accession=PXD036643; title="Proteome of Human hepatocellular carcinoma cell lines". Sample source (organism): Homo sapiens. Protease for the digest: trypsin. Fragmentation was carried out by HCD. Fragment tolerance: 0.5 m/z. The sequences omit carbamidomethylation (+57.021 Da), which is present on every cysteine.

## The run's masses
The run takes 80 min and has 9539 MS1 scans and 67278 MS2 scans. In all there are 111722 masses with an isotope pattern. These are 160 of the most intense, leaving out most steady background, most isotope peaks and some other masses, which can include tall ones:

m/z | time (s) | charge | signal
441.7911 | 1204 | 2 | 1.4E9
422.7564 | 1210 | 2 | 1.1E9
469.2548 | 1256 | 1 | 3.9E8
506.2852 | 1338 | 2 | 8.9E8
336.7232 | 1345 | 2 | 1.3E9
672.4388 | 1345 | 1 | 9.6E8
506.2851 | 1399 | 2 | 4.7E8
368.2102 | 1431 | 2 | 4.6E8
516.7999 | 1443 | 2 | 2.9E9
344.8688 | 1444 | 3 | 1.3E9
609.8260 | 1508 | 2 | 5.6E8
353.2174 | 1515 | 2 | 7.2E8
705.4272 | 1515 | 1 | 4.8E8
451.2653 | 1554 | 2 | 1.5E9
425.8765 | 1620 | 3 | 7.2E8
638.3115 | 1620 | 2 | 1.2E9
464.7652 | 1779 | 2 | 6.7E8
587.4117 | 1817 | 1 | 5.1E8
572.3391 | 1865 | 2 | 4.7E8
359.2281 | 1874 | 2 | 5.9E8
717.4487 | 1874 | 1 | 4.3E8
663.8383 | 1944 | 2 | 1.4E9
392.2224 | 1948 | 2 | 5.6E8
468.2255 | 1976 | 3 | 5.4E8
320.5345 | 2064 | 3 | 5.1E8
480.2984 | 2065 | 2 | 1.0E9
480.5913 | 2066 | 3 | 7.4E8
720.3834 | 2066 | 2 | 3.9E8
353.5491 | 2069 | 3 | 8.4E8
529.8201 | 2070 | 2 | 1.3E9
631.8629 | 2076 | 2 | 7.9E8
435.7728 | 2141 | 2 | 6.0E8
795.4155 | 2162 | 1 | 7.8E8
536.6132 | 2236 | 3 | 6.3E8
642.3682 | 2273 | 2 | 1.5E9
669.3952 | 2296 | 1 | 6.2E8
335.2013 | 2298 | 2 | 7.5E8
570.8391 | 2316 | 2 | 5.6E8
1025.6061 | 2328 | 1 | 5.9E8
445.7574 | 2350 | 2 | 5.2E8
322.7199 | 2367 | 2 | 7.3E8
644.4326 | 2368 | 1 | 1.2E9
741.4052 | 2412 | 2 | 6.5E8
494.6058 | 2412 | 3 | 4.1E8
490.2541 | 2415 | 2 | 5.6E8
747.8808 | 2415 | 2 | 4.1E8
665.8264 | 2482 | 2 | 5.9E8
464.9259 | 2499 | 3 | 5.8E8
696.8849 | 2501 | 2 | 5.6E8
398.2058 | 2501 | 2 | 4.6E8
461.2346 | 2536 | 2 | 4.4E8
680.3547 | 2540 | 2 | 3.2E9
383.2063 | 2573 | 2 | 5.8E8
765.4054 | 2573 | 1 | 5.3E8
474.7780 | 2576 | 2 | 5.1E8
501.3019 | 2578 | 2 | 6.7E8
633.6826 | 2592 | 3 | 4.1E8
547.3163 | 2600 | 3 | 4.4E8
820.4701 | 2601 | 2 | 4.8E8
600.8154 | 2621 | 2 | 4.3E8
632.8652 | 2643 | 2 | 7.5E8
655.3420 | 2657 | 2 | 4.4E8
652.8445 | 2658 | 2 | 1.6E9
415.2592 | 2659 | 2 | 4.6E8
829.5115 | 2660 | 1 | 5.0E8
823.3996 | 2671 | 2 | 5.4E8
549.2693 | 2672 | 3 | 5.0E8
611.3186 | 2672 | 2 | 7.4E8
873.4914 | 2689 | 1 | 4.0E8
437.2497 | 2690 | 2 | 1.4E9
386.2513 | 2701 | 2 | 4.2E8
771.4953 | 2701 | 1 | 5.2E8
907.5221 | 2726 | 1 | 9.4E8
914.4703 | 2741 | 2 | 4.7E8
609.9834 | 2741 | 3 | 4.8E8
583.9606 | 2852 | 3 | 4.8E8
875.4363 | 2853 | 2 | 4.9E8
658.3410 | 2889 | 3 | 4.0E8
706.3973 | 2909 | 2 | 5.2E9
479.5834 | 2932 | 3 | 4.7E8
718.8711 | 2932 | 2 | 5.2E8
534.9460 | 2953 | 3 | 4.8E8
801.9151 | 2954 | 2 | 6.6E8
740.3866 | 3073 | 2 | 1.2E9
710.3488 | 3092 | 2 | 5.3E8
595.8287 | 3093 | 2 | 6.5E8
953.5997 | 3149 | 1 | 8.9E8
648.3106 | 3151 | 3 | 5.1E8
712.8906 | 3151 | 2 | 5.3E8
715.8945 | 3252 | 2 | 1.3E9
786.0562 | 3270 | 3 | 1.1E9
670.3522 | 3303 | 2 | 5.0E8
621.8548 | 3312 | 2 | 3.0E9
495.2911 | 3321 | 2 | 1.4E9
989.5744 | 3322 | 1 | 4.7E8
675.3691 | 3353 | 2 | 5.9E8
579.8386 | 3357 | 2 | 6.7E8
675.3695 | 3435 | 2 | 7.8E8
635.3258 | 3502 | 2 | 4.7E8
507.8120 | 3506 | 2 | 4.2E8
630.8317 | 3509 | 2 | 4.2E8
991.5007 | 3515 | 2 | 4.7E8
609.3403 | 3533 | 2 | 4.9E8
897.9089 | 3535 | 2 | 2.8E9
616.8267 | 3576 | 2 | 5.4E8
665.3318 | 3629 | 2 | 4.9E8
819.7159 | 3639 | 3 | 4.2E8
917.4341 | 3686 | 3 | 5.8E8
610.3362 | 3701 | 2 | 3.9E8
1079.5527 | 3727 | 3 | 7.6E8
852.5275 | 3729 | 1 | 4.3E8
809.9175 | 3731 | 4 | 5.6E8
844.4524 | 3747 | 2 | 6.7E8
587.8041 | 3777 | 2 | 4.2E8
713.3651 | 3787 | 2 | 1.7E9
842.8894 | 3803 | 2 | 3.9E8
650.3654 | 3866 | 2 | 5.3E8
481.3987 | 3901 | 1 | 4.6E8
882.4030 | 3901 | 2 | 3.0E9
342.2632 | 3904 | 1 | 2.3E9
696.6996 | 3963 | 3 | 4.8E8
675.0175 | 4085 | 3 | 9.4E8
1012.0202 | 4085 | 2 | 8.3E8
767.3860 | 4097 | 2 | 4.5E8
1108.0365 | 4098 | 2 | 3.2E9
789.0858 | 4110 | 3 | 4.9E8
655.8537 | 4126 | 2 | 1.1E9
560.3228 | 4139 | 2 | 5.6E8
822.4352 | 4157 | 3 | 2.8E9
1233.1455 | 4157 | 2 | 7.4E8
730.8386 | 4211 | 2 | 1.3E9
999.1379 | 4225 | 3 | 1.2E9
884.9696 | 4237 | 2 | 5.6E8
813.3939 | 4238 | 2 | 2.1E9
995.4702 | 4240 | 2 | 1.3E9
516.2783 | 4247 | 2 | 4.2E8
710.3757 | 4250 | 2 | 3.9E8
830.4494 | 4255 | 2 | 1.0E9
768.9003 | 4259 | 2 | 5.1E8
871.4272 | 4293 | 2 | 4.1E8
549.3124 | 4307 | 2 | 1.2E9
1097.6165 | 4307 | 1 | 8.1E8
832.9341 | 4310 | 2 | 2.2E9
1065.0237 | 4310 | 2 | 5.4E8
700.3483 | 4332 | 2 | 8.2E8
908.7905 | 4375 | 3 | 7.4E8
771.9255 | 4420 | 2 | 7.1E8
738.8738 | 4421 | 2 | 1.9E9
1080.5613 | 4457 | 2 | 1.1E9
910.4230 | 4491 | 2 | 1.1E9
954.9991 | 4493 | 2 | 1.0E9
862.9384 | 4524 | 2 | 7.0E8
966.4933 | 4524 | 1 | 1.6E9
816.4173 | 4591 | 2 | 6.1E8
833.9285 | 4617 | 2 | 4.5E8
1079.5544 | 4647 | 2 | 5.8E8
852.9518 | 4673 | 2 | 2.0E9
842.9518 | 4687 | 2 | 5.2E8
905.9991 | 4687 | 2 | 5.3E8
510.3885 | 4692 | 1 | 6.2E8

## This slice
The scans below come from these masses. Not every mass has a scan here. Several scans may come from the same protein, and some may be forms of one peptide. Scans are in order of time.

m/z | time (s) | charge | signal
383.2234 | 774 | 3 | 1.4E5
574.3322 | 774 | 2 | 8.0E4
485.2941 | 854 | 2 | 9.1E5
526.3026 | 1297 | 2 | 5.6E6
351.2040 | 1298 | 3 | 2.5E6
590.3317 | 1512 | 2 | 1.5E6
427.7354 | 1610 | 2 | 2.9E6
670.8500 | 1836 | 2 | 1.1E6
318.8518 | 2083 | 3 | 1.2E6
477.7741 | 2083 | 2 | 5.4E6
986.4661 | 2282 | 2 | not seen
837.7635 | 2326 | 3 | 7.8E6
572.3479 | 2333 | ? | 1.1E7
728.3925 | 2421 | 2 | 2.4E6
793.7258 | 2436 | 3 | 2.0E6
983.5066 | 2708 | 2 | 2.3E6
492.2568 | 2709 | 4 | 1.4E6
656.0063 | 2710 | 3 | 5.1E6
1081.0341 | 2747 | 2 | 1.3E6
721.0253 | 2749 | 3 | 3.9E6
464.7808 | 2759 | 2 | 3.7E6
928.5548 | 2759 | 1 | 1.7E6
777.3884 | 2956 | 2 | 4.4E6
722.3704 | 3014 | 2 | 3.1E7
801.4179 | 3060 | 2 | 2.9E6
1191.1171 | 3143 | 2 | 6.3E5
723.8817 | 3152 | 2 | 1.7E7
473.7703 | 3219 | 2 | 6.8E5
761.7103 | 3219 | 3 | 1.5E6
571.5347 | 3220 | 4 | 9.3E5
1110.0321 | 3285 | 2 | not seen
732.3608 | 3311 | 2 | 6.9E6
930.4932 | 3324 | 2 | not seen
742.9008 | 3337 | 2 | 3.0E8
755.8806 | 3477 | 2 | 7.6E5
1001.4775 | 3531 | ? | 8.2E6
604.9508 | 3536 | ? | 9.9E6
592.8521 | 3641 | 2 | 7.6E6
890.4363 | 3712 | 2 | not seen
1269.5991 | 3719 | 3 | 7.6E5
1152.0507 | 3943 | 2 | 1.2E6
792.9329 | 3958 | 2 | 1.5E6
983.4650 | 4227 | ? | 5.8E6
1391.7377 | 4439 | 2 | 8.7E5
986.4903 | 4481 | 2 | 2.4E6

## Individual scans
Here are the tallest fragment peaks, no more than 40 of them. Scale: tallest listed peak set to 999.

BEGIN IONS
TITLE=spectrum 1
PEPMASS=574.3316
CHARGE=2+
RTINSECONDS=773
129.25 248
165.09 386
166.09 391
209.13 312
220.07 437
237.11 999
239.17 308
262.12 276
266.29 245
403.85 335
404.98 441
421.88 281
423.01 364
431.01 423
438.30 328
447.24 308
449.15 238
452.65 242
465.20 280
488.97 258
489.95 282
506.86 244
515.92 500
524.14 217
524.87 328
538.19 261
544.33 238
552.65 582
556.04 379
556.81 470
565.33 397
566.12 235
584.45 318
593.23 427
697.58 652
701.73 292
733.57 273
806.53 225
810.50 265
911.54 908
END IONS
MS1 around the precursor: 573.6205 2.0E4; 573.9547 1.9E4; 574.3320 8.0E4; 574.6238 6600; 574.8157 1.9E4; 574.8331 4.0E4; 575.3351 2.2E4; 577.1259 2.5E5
Leading candidate: VHTILHQTAK
Probability: 99%
Lower-ranked matches: n/a
Fragment ions:
* 129.25 = y1-H2O
* 209.13 = a2
* 237.11 = b2
* 447.24 = y4
* 524.87 = y9++
* 565.33 = prec-H2O++
* 584.45 = y5
* 697.58 = y6
* 810.50 = y7
* 911.54 = y8

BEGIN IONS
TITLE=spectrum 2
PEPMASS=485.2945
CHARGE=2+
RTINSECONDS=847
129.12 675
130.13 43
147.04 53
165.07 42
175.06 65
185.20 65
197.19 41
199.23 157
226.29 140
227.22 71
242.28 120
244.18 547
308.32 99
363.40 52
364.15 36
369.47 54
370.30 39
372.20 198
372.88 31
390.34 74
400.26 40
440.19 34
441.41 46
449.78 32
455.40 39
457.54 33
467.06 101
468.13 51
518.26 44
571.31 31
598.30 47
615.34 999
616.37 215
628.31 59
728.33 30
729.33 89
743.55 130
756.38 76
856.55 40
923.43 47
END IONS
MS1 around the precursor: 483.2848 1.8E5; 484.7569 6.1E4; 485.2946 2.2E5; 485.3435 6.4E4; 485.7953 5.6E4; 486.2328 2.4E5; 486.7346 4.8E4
Leading candidate: ANVGAGKKPK
Probability: 75%
Lower-ranked matches: n/a
Fragment ions:
* 129.12 = y1-H2O
* 147.04 = y1
* 244.18 = y2
* 372.20 = y3
* 449.78 = y9++
* 598.30 = b7
* 628.31 = y6

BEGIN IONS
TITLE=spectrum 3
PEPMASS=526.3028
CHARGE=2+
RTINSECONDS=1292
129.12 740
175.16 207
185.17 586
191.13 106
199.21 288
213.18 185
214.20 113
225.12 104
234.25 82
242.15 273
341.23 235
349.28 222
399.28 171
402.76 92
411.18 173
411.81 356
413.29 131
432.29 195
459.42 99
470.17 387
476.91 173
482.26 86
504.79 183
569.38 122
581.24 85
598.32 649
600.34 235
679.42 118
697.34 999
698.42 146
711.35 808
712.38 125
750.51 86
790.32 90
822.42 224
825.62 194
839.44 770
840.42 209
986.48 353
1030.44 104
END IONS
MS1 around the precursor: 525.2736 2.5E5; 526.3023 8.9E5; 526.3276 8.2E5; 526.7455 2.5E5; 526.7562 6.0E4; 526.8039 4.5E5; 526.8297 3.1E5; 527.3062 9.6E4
Leading candidate: VLQLQASHR
Probability: 99%
Lower-ranked matches: n/a
Fragment ions:
* 175.16 = y1
* 185.17 = a2
* 213.18 = b2
* 341.23 = b3
* 399.28 = y3
* 470.17 = y4
* 476.91 = y8++
* 598.32 = y5
* 711.35 = y6
* 712.38 = y6 iso1
* 822.42 = y7-NH3
* 839.44 = y7
* 840.42 = y7 iso1

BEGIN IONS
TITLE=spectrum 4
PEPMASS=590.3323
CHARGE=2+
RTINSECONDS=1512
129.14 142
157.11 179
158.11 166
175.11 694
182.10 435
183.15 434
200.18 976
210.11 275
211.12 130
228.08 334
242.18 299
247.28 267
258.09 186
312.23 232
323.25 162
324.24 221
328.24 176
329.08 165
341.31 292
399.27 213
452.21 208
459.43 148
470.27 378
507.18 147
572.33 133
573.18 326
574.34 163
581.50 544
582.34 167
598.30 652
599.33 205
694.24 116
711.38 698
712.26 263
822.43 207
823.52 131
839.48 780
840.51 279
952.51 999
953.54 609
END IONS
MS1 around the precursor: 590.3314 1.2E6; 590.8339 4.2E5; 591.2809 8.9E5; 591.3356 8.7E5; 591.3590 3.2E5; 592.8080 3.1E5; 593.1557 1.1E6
Compared with scan 3, the neutral mass is about 128.06 Da heavier. The peaks in common include that scan's y1, y3, y4, y5, y6 and y7. Shifted by that mass: scan 3's b2 to 341.31 (b3 here).
Leading candidate: QVLQLQASHR
Probability: 99%
Lower-ranked matches: n/a
Fragment ions:
* 157.11 = y1-H2O
* 175.11 = y1
* 200.18 = a2
* 210.11 = b2-H2O
* 228.08 = b2
* 312.23 = y2
* 323.25 = b3-H2O
* 324.24 = b3-NH3
* 341.31 = b3
* 399.27 = y3
* 452.21 = y4-H2O or b4-NH3
* 470.27 = y4
* 581.50 = prec-H2O++
* 598.30 = y5
* 599.33 = y5 iso1
* 711.38 = y6
* 712.26 = y6 iso1
* 822.43 = y7-NH3
* 823.52 = y7-NH3 iso1
* 839.48 = y7
* 840.51 = y7 iso1
* 952.51 = y8
* 953.54 = y8 iso1

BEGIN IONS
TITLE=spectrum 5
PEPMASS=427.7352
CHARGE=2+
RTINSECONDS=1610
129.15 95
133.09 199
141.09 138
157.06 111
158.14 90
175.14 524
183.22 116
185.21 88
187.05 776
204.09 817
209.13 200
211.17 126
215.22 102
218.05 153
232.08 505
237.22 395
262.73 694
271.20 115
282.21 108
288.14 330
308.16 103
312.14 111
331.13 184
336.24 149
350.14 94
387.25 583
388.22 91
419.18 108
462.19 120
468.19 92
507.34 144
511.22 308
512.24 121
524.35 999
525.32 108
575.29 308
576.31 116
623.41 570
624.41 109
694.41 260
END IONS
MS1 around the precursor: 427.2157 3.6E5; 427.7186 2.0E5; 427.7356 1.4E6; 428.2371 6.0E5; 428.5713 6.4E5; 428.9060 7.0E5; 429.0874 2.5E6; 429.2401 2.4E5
Leading candidate: CAVHVIR
Probability: 99%
Lower-ranked matches: n/a
Fragment ions:
* 133.09 = a1
* 157.06 = y1-H2O
* 175.14 = y1
* 204.09 = a2
* 232.08 = b2
* 262.73 = y4++
* 271.20 = y2-NH3
* 288.14 = y2
* 331.13 = b3
* 387.25 = y3
* 388.22 = y3 iso1
* 468.19 = b4
* 507.34 = y4-NH3
* 524.35 = y4
* 525.32 = y4 iso1
* 623.41 = y5
* 624.41 = y5 iso1
* 694.41 = y6

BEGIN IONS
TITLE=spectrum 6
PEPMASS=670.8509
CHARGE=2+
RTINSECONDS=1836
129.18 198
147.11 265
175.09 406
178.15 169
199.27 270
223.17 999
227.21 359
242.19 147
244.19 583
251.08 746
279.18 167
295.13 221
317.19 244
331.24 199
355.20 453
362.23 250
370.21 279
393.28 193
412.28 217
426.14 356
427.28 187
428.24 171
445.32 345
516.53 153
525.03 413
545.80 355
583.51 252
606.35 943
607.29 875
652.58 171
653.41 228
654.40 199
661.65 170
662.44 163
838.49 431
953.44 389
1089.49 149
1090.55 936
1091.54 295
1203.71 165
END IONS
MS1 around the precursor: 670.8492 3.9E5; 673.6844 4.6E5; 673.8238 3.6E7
Leading candidate: HLHDNWILHR
Probability: 99%
Lower-ranked matches: n/a
Fragment ions:
* 175.09 = y1
* 223.17 = a2
* 251.08 = b2
* 295.13 = y2-NH3
* 370.21 = b3-H2O
* 545.80 = y8++
* 661.65 = prec-H2O++
* 838.49 = y6
* 953.44 = y7
* 1090.55 = y8
* 1091.54 = y8 iso1
* 1203.71 = y9

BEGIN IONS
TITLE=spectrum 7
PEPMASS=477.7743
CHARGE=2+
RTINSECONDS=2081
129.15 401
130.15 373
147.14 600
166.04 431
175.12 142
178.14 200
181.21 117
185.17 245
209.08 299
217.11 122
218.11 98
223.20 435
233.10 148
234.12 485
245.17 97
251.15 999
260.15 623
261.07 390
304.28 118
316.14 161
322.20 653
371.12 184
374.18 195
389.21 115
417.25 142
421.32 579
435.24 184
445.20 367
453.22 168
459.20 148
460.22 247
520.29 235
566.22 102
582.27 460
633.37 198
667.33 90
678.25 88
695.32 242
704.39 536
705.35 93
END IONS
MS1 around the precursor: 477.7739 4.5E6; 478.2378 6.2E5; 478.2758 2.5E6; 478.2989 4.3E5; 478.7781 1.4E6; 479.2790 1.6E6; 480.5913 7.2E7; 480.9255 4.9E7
Leading candidate: LHAIMEIK
Probability: 99%
Lower-ranked matches: n/a
Fragment ions:
* 129.15 = y1-H2O
* 147.14 = y1
* 223.20 = a2
* 233.10 = b2-H2O
* 251.15 = b2
* 260.15 = y2
* 322.20 = b3
* 389.21 = y3
* 417.25 = b4-H2O
* 421.32 = y7++
* 435.24 = b4
* 520.29 = y4
* 566.22 = b5
* 633.37 = y5
* 667.33 = a6
* 695.32 = b6
* 704.39 = y6
* 705.35 = y6 iso1

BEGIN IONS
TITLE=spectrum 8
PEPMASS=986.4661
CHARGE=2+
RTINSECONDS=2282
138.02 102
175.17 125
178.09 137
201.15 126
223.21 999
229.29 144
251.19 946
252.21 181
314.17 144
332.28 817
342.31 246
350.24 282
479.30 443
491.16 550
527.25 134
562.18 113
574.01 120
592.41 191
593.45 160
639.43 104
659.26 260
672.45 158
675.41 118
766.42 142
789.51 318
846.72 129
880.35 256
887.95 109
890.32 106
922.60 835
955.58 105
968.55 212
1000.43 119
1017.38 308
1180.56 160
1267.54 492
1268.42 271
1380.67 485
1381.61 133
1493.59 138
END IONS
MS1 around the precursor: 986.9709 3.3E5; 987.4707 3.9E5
Leading candidate: HLVEILSYHNCDSQTR
Probability: 99%
Lower-ranked matches: n/a
Fragment ions:
* 175.17 = y1
* 223.21 = a2
* 251.19 = b2
* 332.28 = b3-H2O
* 350.24 = b3
* 479.30 = b4
* 491.16 = y4
* 592.41 = b5
* 766.42 = y6
* 880.35 = y7
* 955.58 = b8
* 1000.43 = y8-NH3
* 1017.38 = y8
* 1180.56 = y9
* 1267.54 = y10
* 1268.42 = y10 iso1
* 1380.67 = y11
* 1381.61 = y11 iso1
* 1493.59 = y12

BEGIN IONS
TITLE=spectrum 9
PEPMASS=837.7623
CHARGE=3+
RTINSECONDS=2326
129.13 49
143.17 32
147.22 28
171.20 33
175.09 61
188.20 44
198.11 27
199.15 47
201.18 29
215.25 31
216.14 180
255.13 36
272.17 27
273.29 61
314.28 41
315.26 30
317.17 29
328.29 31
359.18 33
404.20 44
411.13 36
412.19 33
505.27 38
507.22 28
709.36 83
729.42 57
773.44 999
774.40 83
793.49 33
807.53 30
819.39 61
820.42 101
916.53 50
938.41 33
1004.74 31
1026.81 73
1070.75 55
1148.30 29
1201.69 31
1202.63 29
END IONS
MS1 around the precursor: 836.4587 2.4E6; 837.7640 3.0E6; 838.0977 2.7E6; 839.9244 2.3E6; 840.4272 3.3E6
Leading candidate: NTGVSPASRPSPGTPTSPSN[Deamidated]LTSGLK
Probability: 35%
Lower-ranked matches: NTGVSPASRPSPGTPTSPSNLTSGLK isolated at M+1, probability 30%
Fragment ions for the first candidate:
* 129.13 = y1-H2O
* 147.22 = y1
* 198.11 = b2-H2O
* 199.15 = b2-NH3
* 216.14 = b2
* 255.13 = b3-H2O
* 317.17 = y3
* 404.20 = y4
* 505.27 = y5
* 729.42 = y15++
* 820.42 = y8
* 938.41 = b20-H2O++
* 1070.75 = y22++

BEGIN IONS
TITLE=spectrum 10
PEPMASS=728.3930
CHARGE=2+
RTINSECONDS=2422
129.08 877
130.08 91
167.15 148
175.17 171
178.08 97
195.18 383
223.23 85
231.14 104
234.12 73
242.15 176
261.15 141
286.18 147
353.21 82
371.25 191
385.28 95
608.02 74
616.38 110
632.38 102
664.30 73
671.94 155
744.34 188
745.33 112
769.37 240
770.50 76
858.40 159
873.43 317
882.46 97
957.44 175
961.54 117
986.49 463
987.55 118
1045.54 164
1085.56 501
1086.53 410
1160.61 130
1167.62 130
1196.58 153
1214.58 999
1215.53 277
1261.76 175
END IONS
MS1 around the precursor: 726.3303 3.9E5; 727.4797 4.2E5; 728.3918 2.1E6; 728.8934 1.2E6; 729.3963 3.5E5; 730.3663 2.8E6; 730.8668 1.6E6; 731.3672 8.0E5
Leading candidate: LKEVLEYNAIGGK and a sodium ion in place of a proton (+21.982 Da), position not fixed by the fragments
Probability: 90%
Lower-ranked matches: n/a
Fragment ions:
* 129.08 = y1-H2O
* 242.15 = b2
* 261.15 = y3
* 353.21 = b3-H2O
* 371.25 = b3
* 608.02 = y11++
* 671.94 = y12++
* 873.43 = y8
* 986.49 = y9
* 987.55 = y9 iso1
* 1085.56 = y10
* 1086.53 = y10 iso1
* 1167.62 = a10
* 1196.58 = y11-H2O
* 1214.58 = y11
* 1215.53 = y11 iso1

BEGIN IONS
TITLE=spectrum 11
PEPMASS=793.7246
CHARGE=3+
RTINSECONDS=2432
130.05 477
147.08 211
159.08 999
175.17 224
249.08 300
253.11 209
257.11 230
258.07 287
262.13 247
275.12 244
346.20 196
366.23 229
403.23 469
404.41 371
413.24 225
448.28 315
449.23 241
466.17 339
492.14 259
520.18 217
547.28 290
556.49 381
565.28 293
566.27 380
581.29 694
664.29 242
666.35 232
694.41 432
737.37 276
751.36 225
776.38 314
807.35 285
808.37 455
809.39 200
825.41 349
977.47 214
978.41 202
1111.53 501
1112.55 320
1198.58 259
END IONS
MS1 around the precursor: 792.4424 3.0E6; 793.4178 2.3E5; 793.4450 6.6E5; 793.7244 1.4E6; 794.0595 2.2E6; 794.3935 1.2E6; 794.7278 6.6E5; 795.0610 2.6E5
Leading candidate: QHSSSINAVAWSPSGSHVVSVDK
Probability: 90%
Lower-ranked matches: n/a
Fragment ions:
* 130.05 = y1-NH3
* 147.08 = y1
* 159.08 = immonium W
* 249.08 = b2-NH3
* 262.13 = y2
* 413.24 = b8++
* 448.28 = y4
* 547.28 = y5
* 556.49 = y11++
* 737.37 = b7-NH3
* 751.36 = y22+++
* 807.35 = b8-H2O
* 808.37 = b8-NH3
* 809.39 = b8-NH3 iso1
* 825.41 = b8
* 977.47 = b10-H2O
* 1111.53 = y11
* 1112.55 = y11 iso1
* 1198.58 = y12

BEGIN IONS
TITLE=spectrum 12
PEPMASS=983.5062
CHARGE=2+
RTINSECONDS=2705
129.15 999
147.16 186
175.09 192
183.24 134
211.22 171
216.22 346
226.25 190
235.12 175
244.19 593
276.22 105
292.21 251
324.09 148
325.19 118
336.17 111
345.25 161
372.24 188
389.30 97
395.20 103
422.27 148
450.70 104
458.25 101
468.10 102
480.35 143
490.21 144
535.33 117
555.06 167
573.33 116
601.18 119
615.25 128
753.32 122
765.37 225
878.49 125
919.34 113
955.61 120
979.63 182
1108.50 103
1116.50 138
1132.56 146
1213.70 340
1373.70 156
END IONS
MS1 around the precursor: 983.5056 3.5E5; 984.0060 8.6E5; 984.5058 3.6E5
Leading candidate: SKELDNFCNPIIYKPK
Probability: 99%
Lower-ranked matches: n/a
Fragment ions:
* 129.15 = y1-H2O
* 147.16 = y1
* 216.22 = b2
* 226.25 = y2-H2O
* 244.19 = y2
* 345.25 = b3
* 372.24 = y3
* 458.25 = b4
* 535.33 = y4
* 573.33 = b5
* 955.61 = y8-NH3
* 1108.50 = b9
* 1132.56 = y9

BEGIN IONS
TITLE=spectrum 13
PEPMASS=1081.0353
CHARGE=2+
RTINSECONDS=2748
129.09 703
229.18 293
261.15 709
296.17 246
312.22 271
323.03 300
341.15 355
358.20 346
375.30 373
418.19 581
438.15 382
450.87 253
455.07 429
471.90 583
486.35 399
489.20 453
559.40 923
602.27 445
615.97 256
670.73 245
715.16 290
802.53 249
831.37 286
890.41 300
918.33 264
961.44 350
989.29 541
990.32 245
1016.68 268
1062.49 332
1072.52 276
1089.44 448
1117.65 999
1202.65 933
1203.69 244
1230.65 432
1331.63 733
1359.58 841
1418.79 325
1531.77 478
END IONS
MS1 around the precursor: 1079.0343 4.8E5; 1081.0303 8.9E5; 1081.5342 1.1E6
Leading candidate: TCRPSTQSAQIESLLNNNK
Probability: 99%
Lower-ranked matches: n/a
Fragment ions:
* 129.09 = y1-H2O
* 261.15 = y2
* 375.30 = y3
* 418.19 = b3
* 489.20 = y4
* 559.40 = b10++
* 602.27 = b5 or y5
* 615.97 = b11++
* 802.53 = y7
* 831.37 = b7
* 890.41 = a8
* 918.33 = b8
* 989.29 = b9
* 990.32 = b9 iso1
* 1117.65 = b10
* 1230.65 = b11
* 1359.58 = b12

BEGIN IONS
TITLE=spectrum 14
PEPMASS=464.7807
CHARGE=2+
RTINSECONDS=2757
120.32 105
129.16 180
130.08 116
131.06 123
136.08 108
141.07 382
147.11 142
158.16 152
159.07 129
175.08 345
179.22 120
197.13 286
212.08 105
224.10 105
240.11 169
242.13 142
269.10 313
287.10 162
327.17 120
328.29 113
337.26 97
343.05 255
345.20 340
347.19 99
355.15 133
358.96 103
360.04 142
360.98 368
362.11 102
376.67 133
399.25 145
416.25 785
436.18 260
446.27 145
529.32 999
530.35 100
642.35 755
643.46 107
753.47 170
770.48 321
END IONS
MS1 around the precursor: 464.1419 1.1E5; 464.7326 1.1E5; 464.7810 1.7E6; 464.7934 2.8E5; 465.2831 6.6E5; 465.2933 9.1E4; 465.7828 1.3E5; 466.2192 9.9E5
Leading candidate: GTQLLAGLR
Probability: 99%
Lower-ranked matches: n/a
Fragment ions:
* 131.06 = a2
* 141.07 = b2-H2O
* 159.07 = b2
* 175.08 = y1
* 269.10 = b3-H2O
* 287.10 = b3
* 327.17 = y3-H2O
* 345.20 = y3
* 399.25 = y4-NH3
* 416.25 = y4
* 529.32 = y5
* 530.35 = y5 iso1
* 642.35 = y6
* 643.46 = y6 iso1
* 753.47 = y7-NH3
* 770.48 = y7

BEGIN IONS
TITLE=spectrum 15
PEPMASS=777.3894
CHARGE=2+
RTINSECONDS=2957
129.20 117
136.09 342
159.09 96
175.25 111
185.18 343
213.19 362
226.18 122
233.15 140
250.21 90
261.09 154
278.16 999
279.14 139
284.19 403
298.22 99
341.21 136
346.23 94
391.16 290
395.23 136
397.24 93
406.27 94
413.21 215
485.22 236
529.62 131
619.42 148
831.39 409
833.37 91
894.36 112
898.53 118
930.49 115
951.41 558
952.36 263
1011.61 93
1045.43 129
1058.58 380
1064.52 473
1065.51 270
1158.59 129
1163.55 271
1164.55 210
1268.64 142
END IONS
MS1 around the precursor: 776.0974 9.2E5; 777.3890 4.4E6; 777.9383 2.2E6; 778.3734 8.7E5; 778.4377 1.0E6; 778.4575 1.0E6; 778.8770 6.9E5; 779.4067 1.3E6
Leading candidate: YNIVLGSQCISSGR
Probability: 99%
Lower-ranked matches: n/a
Fragment ions:
* 175.25 = y1
* 250.21 = a2
* 261.09 = b2-NH3
* 278.16 = b2
* 391.16 = b3
* 395.23 = y7-H2O++
* 406.27 = y4
* 894.36 = y8
* 951.41 = y9
* 952.36 = y9 iso1
* 1064.52 = y10
* 1065.51 = y10 iso1
* 1163.55 = y11
* 1164.55 = y11 iso1

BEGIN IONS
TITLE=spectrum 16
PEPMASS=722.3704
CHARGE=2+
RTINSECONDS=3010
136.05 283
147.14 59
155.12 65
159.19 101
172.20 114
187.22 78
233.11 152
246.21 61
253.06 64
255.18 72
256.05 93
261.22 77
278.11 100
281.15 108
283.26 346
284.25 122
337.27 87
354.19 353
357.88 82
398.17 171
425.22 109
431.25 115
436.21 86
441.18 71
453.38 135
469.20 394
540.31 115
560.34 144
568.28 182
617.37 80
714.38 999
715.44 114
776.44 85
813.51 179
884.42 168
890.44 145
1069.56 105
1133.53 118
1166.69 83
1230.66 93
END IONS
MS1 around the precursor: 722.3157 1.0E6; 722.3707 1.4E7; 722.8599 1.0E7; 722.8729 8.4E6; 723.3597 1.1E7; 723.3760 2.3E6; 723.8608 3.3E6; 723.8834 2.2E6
Leading candidate: YNPGQAVPWNAVK
Probability: 99%
Lower-ranked matches: n/a
Fragment ions:
* 147.14 = y1
* 159.19 = immonium W
* 246.21 = y2
* 261.22 = b2-NH3
* 278.11 = b2
* 357.88 = y6++
* 431.25 = y4
* 560.34 = b5
* 617.37 = y5
* 714.38 = y6
* 715.44 = y6 iso1
* 813.51 = y7
* 884.42 = y8
* 1069.56 = y10
* 1166.69 = y11

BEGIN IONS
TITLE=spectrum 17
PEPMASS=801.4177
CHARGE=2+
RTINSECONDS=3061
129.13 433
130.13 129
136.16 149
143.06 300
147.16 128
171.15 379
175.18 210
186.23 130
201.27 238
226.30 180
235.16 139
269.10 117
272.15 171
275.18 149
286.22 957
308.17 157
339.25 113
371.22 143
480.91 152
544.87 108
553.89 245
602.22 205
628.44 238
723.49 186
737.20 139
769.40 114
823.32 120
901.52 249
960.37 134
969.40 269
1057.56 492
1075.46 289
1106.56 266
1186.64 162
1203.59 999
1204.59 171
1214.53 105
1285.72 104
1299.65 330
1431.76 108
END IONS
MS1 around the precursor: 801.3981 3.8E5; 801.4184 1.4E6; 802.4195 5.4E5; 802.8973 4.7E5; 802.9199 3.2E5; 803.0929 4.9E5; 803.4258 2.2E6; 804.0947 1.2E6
Leading candidate: AVDIPHMDIEALKK plus a sodium ion in place of a proton (+21.982 Da), site not determined
Probability: 90%
Lower-ranked matches: n/a
Fragment ions:
* 129.13 = y1-H2O
* 143.06 = a2
* 147.16 = y1
* 171.15 = b2
* 269.10 = b3-NH3
* 275.18 = y2
* 286.22 = b3
* 371.22 = a4 or y3-NH3
* 544.87 = y9-H2O++
* 553.89 = y9++
* 602.22 = y10++
* 901.52 = b8
* 969.40 = y8
* 1106.56 = y9
* 1186.64 = y10-NH3 or a11
* 1203.59 = y10
* 1204.59 = y10 iso1
* 1214.53 = b11
* 1299.65 = y11-NH3 or a12
* 1431.76 = y12

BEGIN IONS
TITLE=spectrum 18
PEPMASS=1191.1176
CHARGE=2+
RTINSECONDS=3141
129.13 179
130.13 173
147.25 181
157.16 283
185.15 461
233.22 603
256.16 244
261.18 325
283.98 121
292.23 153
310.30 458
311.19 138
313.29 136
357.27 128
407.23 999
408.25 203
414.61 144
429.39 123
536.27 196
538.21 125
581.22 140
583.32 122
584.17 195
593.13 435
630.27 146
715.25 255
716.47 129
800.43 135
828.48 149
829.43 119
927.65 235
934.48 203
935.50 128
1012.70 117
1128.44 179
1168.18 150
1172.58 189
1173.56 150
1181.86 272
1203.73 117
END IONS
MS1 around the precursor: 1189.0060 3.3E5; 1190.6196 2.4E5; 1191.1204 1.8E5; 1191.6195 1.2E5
Leading candidate: ALATPGHTQGHLVYLLDGEPYK isolated at M+1
Probability: 90%
Lower-ranked matches: n/a
Fragment ions:
* 129.13 = y1-H2O
* 147.25 = y1
* 157.16 = a2
* 185.15 = b2
* 256.16 = b3
* 292.23 = y2-H2O
* 310.30 = y2
* 357.27 = b4
* 407.23 = y3
* 408.25 = y3 iso1
* 536.27 = y4
* 593.13 = y5 or b12++
* 630.27 = b7-H2O
* 934.48 = b10 or y8
* 1012.70 = y18++
* 1181.86 = prec-H2O++

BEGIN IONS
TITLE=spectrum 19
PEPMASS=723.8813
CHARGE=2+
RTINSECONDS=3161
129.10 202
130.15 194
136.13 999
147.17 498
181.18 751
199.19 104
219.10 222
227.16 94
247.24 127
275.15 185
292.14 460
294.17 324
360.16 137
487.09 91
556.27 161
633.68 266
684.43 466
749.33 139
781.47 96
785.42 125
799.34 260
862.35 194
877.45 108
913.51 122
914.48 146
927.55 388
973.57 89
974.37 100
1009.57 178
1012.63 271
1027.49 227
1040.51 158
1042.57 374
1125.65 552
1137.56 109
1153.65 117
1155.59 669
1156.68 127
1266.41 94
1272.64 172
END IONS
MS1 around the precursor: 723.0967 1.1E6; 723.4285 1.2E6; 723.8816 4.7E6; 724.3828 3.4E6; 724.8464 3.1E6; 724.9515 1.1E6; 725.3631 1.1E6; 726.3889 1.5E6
Leading candidate: YQLDKDGVVLFK, carrying a sodium ion in place of a proton (+21.982 Da) at an undetermined site
Probability: 90%
Lower-ranked matches: n/a
Fragment ions:
* 129.10 = y1-H2O
* 147.17 = y1
* 275.15 = b2-NH3
* 292.14 = b2
* 294.17 = y2
* 781.47 = y7-H2O
* 785.42 = b6
* 799.34 = y7
* 927.55 = y8
* 1040.51 = b9
* 1042.57 = y9
* 1125.65 = a10
* 1137.56 = y10-H2O
* 1153.65 = b10
* 1155.59 = y10
* 1156.68 = y10 iso1
* 1272.64 = a11

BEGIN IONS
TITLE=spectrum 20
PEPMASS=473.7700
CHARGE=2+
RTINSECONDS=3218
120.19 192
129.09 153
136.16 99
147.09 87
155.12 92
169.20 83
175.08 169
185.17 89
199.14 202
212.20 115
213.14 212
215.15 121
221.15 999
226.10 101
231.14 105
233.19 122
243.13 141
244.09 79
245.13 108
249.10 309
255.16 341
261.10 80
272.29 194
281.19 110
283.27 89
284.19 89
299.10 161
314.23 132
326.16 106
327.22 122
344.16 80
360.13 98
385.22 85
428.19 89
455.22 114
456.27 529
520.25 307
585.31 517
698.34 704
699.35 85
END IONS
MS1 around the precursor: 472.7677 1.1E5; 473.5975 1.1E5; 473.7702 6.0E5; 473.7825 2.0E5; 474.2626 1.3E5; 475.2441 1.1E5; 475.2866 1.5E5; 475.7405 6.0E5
Leading candidate: TFLEALPR
Probability: 99%
Lower-ranked matches: n/a
Fragment ions:
* 120.19 = immonium F
* 175.08 = y1
* 221.15 = a2
* 231.14 = b2-H2O
* 249.10 = b2
* 255.16 = y2-NH3
* 272.29 = y2
* 344.16 = b3-H2O
* 385.22 = y3
* 456.27 = y4
* 585.31 = y5
* 698.34 = y6
* 699.35 = y6 iso1

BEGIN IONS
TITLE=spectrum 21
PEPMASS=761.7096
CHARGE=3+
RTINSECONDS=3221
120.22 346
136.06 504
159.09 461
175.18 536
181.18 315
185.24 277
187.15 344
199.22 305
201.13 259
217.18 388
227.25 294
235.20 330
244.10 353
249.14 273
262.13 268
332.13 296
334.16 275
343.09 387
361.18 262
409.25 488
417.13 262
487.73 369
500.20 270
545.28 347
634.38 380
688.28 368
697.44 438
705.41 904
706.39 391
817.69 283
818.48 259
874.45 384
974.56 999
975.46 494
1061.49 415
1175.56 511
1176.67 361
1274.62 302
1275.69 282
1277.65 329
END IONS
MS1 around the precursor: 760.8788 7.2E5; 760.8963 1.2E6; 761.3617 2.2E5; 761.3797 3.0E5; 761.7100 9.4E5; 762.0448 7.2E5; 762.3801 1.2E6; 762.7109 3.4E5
Leading candidate: DAFTTICTVVNSPGDAPKPHR
Probability: 99%
Lower-ranked matches: n/a
Fragment ions:
* 120.22 = immonium F
* 159.09 = a2
* 175.18 = y1
* 187.15 = b2
* 334.16 = b3
* 409.25 = y3
* 417.13 = b4-H2O
* 487.73 = y9++
* 634.38 = y5
* 705.41 = y6
* 706.39 = y6 iso1
* 817.69 = y15++
* 974.56 = y9
* 1061.49 = y10
* 1175.56 = y11
* 1176.67 = y11 iso1
* 1274.62 = y12
* 1275.69 = y12 iso1

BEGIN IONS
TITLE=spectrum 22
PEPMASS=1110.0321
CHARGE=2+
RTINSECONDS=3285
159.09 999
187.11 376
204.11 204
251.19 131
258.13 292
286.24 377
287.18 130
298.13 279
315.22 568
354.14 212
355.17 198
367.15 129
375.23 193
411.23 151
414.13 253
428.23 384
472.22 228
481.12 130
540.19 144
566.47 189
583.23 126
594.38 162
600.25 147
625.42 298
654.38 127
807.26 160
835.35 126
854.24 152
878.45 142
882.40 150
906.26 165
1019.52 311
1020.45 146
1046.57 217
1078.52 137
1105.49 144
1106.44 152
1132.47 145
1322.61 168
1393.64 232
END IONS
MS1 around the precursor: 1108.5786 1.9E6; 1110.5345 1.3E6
Leading candidate: GEVWQLLAGCHNNDHLVEK
Probability: 99%
Lower-ranked matches: n/a
Fragment ions:
* 187.11 = b2
* 258.13 = a3 or y2-H2O
* 286.24 = b3
* 375.23 = y3
* 472.22 = b4
* 583.23 = b5-NH3
* 600.25 = b5
* 625.42 = y5
* 1105.49 = y9
* 1322.61 = y11
* 1393.64 = y12

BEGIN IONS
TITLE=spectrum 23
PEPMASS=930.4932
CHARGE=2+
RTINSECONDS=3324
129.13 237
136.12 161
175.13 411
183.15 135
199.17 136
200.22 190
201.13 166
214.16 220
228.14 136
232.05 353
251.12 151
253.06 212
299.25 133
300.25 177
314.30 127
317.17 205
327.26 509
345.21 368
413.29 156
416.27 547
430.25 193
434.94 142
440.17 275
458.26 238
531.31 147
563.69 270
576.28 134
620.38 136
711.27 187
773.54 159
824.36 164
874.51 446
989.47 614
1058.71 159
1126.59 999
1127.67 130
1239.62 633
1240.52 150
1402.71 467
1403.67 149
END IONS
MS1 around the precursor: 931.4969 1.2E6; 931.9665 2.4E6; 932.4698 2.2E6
Leading candidate: SGSLLYLHDTLEDIKR
Probability: 99%
Lower-ranked matches: n/a
Fragment ions:
* 136.12 = immonium Y
* 175.13 = y1
* 214.16 = b3-H2O
* 232.05 = b3
* 317.17 = a4
* 327.26 = b4-H2O
* 345.21 = b4
* 416.27 = y3
* 430.25 = a5
* 440.17 = b5-H2O
* 458.26 = b5
* 531.31 = y4
* 563.69 = y9++
* 620.38 = y10++
* 773.54 = y6
* 874.51 = y7
* 989.47 = y8
* 1126.59 = y9
* 1127.67 = y9 iso1
* 1239.62 = y10
* 1240.52 = y10 iso1
* 1402.71 = y11
* 1403.67 = y11 iso1

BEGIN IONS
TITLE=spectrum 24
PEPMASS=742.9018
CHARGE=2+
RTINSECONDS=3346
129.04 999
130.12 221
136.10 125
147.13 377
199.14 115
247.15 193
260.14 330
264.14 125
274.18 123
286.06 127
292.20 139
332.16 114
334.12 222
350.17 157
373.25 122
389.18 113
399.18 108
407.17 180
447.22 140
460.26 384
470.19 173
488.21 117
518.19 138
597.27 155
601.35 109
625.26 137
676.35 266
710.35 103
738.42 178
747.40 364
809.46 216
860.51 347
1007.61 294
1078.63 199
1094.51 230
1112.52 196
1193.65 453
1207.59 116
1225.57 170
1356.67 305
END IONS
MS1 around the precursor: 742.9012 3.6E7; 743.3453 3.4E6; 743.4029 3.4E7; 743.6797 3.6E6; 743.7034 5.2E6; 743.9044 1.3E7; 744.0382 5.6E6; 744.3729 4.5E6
Leading candidate: KYDAFLASESLIK
Probability: 99%
Lower-ranked matches: n/a
Fragment ions:
* 129.04 = y1-H2O
* 136.10 = immonium Y
* 147.13 = y1
* 260.14 = y2
* 264.14 = a2
* 274.18 = b2-H2O
* 292.20 = b2
* 373.25 = y3
* 389.18 = b3-H2O
* 407.17 = b3
* 460.26 = y4
* 597.27 = a5
* 625.26 = b5
* 676.35 = y6
* 710.35 = a6
* 738.42 = b6
* 747.40 = y7
* 809.46 = b7
* 860.51 = y8
* 1007.61 = y9
* 1078.63 = y10
* 1094.51 = b10-H2O
* 1112.52 = b10
* 1193.65 = y11
* 1207.59 = b11-H2O
* 1225.57 = b11
* 1356.67 = y12

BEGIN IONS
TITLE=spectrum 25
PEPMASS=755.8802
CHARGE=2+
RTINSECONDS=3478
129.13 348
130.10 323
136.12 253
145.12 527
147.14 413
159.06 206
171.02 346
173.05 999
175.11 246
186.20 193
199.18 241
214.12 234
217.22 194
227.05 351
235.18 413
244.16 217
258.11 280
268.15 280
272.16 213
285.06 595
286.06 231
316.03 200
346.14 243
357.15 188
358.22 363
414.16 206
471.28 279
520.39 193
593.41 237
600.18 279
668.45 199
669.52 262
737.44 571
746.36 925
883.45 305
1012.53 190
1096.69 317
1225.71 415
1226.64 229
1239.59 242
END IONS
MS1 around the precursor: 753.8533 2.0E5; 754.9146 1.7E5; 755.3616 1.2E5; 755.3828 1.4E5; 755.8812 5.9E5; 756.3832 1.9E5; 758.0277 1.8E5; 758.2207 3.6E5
Leading candidate: TAVNLEHPEMLEK
Probability: 99%
Lower-ranked matches: n/a
Fragment ions:
* 129.13 = y1-H2O
* 145.12 = a2
* 147.14 = y1
* 173.05 = b2
* 244.16 = a3
* 258.11 = y2-H2O
* 272.16 = b3
* 358.22 = a4
* 471.28 = a5
* 520.39 = y4
* 746.36 = y6
* 883.45 = y7
* 1012.53 = y8
* 1239.59 = y10

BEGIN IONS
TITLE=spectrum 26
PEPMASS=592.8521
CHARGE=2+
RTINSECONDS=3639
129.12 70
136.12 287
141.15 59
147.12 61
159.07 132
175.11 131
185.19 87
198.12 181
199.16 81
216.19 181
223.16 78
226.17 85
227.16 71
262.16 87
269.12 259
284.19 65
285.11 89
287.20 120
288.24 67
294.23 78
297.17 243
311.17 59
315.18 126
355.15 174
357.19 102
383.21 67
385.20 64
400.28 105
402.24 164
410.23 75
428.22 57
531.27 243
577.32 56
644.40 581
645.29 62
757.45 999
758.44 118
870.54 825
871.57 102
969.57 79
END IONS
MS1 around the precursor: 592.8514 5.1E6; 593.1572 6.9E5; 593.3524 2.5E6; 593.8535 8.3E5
Leading candidate: ASPTSKKGLAPK
Probability: 90%
Lower-ranked matches: n/a
Fragment ions:
* 129.12 = y1-H2O
* 141.15 = b2-H2O
* 147.12 = y1
* 159.07 = b2
* 226.17 = y2-H2O
* 297.17 = y3-H2O
* 315.18 = y3
* 357.19 = b4
* 410.23 = y4-H2O
* 428.22 = y4
* 757.45 = b8
* 758.44 = b8 iso1
* 870.54 = b9
* 871.57 = b9 iso1

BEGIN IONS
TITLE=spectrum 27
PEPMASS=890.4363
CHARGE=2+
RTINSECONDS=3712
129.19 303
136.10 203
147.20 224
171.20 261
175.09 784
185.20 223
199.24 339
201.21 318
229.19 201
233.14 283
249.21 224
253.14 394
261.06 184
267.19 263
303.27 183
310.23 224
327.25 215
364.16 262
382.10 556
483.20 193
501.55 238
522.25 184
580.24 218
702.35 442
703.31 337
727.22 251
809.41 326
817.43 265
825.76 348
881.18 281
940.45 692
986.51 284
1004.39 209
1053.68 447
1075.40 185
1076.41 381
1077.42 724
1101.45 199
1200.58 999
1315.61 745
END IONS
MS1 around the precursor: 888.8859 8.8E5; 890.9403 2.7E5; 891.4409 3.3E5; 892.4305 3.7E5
Leading candidate: VVEHDFIMATYLADR
Probability: 99%
Lower-ranked matches: n/a
Fragment ions:
* 136.10 = immonium Y
* 171.20 = a2
* 175.09 = y1
* 199.24 = b2
* 310.23 = b3-H2O
* 580.24 = b5
* 727.22 = b6 or y12++
* 809.41 = y7
* 881.18 = prec-H2O++
* 940.45 = y8
* 1053.68 = y9
* 1200.58 = y10
* 1315.61 = y11

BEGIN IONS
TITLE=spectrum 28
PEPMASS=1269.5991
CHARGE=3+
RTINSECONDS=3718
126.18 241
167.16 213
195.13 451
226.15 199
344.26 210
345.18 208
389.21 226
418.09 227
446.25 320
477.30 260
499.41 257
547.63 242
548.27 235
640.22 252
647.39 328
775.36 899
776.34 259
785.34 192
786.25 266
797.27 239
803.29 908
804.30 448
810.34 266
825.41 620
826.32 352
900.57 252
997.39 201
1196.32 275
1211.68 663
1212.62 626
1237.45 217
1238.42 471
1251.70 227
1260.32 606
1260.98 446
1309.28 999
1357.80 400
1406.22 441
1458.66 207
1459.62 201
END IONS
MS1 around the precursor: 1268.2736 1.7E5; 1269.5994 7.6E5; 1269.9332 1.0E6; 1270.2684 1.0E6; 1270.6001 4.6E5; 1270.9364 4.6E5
Leading candidate: YGPQYGHPPPPPPPPEYGPHADSPVLMVYGLDQSK and a sodium ion in place of a proton (+21.982 Da), position not fixed by the fragments
Probability: 40%
Lower-ranked matches: n/a
Fragment ions:
* 344.26 = y3-H2O
* 446.25 = b4
* 477.30 = y4
* 499.41 = b9++
* 547.63 = b10++
* 647.39 = y6
* 785.34 = b7-H2O
* 786.25 = b7-NH3
* 803.29 = b7
* 804.30 = b7 iso1
* 810.34 = y7
* 900.57 = b8
* 997.39 = b9
* 1196.32 = y33+++
* 1211.68 = y22++
* 1260.32 = y23++

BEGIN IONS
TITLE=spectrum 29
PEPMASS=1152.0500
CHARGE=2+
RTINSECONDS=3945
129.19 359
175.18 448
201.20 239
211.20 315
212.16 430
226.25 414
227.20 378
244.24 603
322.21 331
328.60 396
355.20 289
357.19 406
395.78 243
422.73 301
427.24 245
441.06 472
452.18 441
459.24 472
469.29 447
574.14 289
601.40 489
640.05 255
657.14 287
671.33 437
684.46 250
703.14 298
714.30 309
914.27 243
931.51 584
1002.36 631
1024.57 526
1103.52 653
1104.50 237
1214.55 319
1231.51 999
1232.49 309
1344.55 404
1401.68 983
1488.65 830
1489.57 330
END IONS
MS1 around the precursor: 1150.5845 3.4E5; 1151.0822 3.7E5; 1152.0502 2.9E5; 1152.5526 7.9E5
Leading candidate: KDIEDTLSGIQTAGCGSTFFR
Probability: 99%
Lower-ranked matches: n/a
Fragment ions:
* 175.18 = y1
* 244.24 = b2
* 322.21 = y2
* 357.19 = b3
* 469.29 = y3
* 601.40 = b5
* 657.14 = y5
* 684.46 = b6-H2O
* 714.30 = y6
* 914.27 = y8-NH3
* 931.51 = y8
* 1002.36 = y9
* 1103.52 = y10
* 1104.50 = y10 iso1
* 1231.51 = y11
* 1232.49 = y11 iso1
* 1344.55 = y12
* 1401.68 = y13
* 1488.65 = y14
* 1489.57 = y14 iso1

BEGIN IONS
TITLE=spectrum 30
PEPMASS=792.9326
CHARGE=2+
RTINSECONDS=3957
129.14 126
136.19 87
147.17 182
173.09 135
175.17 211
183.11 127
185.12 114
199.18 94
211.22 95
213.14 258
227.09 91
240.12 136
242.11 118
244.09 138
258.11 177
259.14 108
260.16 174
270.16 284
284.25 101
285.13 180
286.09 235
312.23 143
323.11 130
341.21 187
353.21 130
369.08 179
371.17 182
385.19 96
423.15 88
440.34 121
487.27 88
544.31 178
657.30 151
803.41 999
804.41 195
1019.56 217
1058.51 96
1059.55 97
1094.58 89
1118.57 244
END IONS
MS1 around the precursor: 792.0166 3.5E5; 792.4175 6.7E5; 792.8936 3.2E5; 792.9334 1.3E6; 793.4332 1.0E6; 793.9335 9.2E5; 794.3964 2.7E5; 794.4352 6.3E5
Leading candidate: LN[Deamidated]GLQDSAQLGNLLK
Probability: 80%
Lower-ranked matches: LNGLQDSAQ[Deamidated]LGNLLK, probability 5%; LNGLQ[Deamidated]DSAQLGNLLK, probability 5%
Fragment ions for the first candidate:
* 129.14 = y1-H2O
* 147.17 = y1
* 242.11 = y2-H2O
* 258.11 = a3
* 260.16 = y2
* 286.09 = b3
* 371.17 = a4
* 487.27 = y4
* 544.31 = y5
* 657.30 = y6
* 1058.51 = y10

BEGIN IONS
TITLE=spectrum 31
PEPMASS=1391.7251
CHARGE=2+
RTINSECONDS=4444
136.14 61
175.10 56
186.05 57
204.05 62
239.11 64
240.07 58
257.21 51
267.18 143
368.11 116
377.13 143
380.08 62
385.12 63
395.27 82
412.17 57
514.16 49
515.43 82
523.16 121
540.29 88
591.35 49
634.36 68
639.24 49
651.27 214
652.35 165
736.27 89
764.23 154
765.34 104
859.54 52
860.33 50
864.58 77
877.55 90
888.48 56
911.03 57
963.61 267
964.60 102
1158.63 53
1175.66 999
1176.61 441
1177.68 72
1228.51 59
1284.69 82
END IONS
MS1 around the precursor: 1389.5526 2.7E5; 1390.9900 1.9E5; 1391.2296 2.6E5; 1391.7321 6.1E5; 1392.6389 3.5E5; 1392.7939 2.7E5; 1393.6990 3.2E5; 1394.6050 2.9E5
Leading candidate: HEQQQLLGVEEVTDPDVVLHNLLR isolated at M+1
Probability: 99%
Lower-ranked matches: n/a
Fragment ions:
* 175.10 = y1
* 239.11 = a2
* 267.18 = b2
* 377.13 = b3-H2O
* 395.27 = b3
* 515.43 = y4
* 523.16 = b4
* 651.27 = b5
* 736.27 = a6
* 764.23 = b6
* 859.54 = b7-H2O
* 864.58 = y7
* 877.55 = b7
* 963.61 = y8
* 964.60 = y8 iso1
* 1158.63 = y10-NH3
* 1175.66 = y10
* 1176.61 = y10 iso1

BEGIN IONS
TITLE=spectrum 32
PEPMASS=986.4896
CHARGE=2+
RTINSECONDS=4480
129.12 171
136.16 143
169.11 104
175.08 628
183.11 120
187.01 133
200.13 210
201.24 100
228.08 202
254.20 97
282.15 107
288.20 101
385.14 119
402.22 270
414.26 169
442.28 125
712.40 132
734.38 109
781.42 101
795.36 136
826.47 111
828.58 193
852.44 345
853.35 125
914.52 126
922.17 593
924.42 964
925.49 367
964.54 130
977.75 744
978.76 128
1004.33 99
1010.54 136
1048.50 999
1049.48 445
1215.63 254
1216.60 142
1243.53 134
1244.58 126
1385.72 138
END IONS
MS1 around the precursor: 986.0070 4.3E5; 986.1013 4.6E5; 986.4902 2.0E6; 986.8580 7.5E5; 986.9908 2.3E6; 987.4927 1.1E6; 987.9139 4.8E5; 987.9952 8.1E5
Leading candidate: EGINIFLDGYVPTENLR plus a sodium ion in place of a proton (+21.982 Da), site not determined
Probability: 90%
Lower-ranked matches: n/a
Fragment ions:
* 136.16 = immonium Y
* 169.11 = b2-H2O
* 175.08 = y1
* 187.01 = b2
* 282.15 = b3-H2O
* 288.20 = y2
* 385.14 = y3-NH3
* 402.22 = y3
* 414.26 = b4
* 712.40 = y6-NH3
* 922.17 = y16++
* 924.42 = b8
* 925.49 = b8 iso1
* 977.75 = prec-H2O++
* 1048.50 = y9
* 1049.48 = y9 iso1
* 1243.53 = b11
* 1244.58 = b11 iso1

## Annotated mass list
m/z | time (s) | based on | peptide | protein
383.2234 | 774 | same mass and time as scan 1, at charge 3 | VHTILHQTAK | VCPIP1
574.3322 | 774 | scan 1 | VHTILHQTAK | VCPIP1
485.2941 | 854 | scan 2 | ANVGAGKKPK (uncertain) | -
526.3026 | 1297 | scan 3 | VLQLQASHR | RRBP1
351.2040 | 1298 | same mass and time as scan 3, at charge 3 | VLQLQASHR | RRBP1
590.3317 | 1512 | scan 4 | QVLQLQASHR | RRBP1
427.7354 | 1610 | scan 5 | CAVHVIR | AP1G1
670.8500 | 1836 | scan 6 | HLHDNWILHR | CDK11A (or a close relative)
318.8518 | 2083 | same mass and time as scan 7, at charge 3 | LHAIMEIK | WFS1
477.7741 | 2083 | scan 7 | LHAIMEIK | WFS1
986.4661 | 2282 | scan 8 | HLVEILSYHNCDSQTR | TASOR
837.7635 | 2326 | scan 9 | NTGVSPASRPSPGTPTSPSN[Deamidated]LTSGLK (only a guess) | RPRD2, if the peptide is right
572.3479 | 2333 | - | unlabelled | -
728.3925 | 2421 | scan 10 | LKEVLEYNAIGGK and a sodium ion in place of a proton (+21.982 Da), position not fixed by the fragments | FDPS
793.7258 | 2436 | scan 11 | QHSSSINAVAWSPSGSHVVSVDK | ATG16L1
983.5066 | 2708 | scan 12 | SKELDNFCNPIIYKPK | HSPA4L
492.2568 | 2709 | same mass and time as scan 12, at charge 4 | SKELDNFCNPIIYKPK | HSPA4L
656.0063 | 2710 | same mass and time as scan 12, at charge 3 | SKELDNFCNPIIYKPK | HSPA4L
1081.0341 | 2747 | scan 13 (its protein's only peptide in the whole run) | TCRPSTQSAQIESLLNNNK | MGAT2 (rests on one peptide)
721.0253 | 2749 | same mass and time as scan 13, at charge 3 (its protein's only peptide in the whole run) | TCRPSTQSAQIESLLNNNK | MGAT2 (rests on one peptide)
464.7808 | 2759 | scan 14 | GTQLLAGLR | ITGAV
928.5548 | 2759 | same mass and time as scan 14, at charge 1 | GTQLLAGLR | ITGAV
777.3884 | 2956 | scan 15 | YNIVLGSQCISSGR | TRIM68
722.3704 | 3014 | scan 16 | YNPGQAVPWNAVK | CCAR2
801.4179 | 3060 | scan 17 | AVDIPHMDIEALKK with a sodium ion in place of a proton (+21.982 Da); the site is not settled | RPL10A
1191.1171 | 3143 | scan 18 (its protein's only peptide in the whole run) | ALATPGHTQGHLVYLLDGEPYK isolated at M+1 | PNKD (rests on one peptide)
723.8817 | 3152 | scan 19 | YQLDKDGVVLFK, carrying a sodium ion in place of a proton (+21.982 Da) at an undetermined site | P4HB
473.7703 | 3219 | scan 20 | TFLEALPR | CASP10
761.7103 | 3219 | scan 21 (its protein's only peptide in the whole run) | DAFTTICTVVNSPGDAPKPHR | RAI1 (rests on one peptide)
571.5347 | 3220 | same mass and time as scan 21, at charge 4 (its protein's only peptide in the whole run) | DAFTTICTVVNSPGDAPKPHR | RAI1 (rests on one peptide)
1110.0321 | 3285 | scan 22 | GEVWQLLAGCHNNDHLVEK | RABGAP1
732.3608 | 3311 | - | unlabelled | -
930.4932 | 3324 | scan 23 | SGSLLYLHDTLEDIKR | VCPIP1
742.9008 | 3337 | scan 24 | KYDAFLASESLIK | RPL10A
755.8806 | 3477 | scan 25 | TAVNLEHPEMLEK | GSTK1
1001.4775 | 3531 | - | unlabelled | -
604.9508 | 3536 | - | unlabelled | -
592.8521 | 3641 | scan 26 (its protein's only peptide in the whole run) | ASPTSKKGLAPK | KIF26A (rests on one peptide)
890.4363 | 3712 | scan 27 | VVEHDFIMATYLADR | ABCE1
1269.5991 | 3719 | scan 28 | YGPQYGHPPPPPPPPEYGPHADSPVLMVYGLDQSK with a sodium ion in place of a proton (+21.982 Da); the site is not settled (only a guess) | HNRNPL, if the peptide is right
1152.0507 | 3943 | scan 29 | KDIEDTLSGIQTAGCGSTFFR | MICU2
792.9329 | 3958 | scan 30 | LN[Deamidated]GLQDSAQLGNLLK (site uncertain) | PPP1R37
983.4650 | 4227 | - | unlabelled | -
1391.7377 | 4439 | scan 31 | HEQQQLLGVEEVTDPDVVLHNLLR isolated at M+1 | VCPIP1
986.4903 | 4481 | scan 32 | EGINIFLDGYVPTENLR and a sodium ion in place of a proton (+21.982 Da), position not fixed by the fragments | ABCE1

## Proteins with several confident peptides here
- Scans 1, 23 and 31: 3 peptides of Deubiquitinating protein VCPIP1 (VCPIP1, Q96JH7). These scans cover residues 77-100, 185-200 and 648-657 of its 1222 residues.
- Scans 3 and 4: 2 peptides of Ribosome-binding protein 1 (RRBP1, Q9P2E9). These scans cover residues 865-874 of its 1410 residues.
- Scans 17 and 24: 2 peptides of Large ribosomal subunit protein uL1 (RPL10A, P62906). These scans cover residues 79-92 and 106-118 of its 217 residues.
- Scans 27 and 32: 2 peptides of ATP-binding cassette sub-family E member 1 (ABCE1, P61221). These scans cover residues 307-323 and 517-531 of its 599 residues.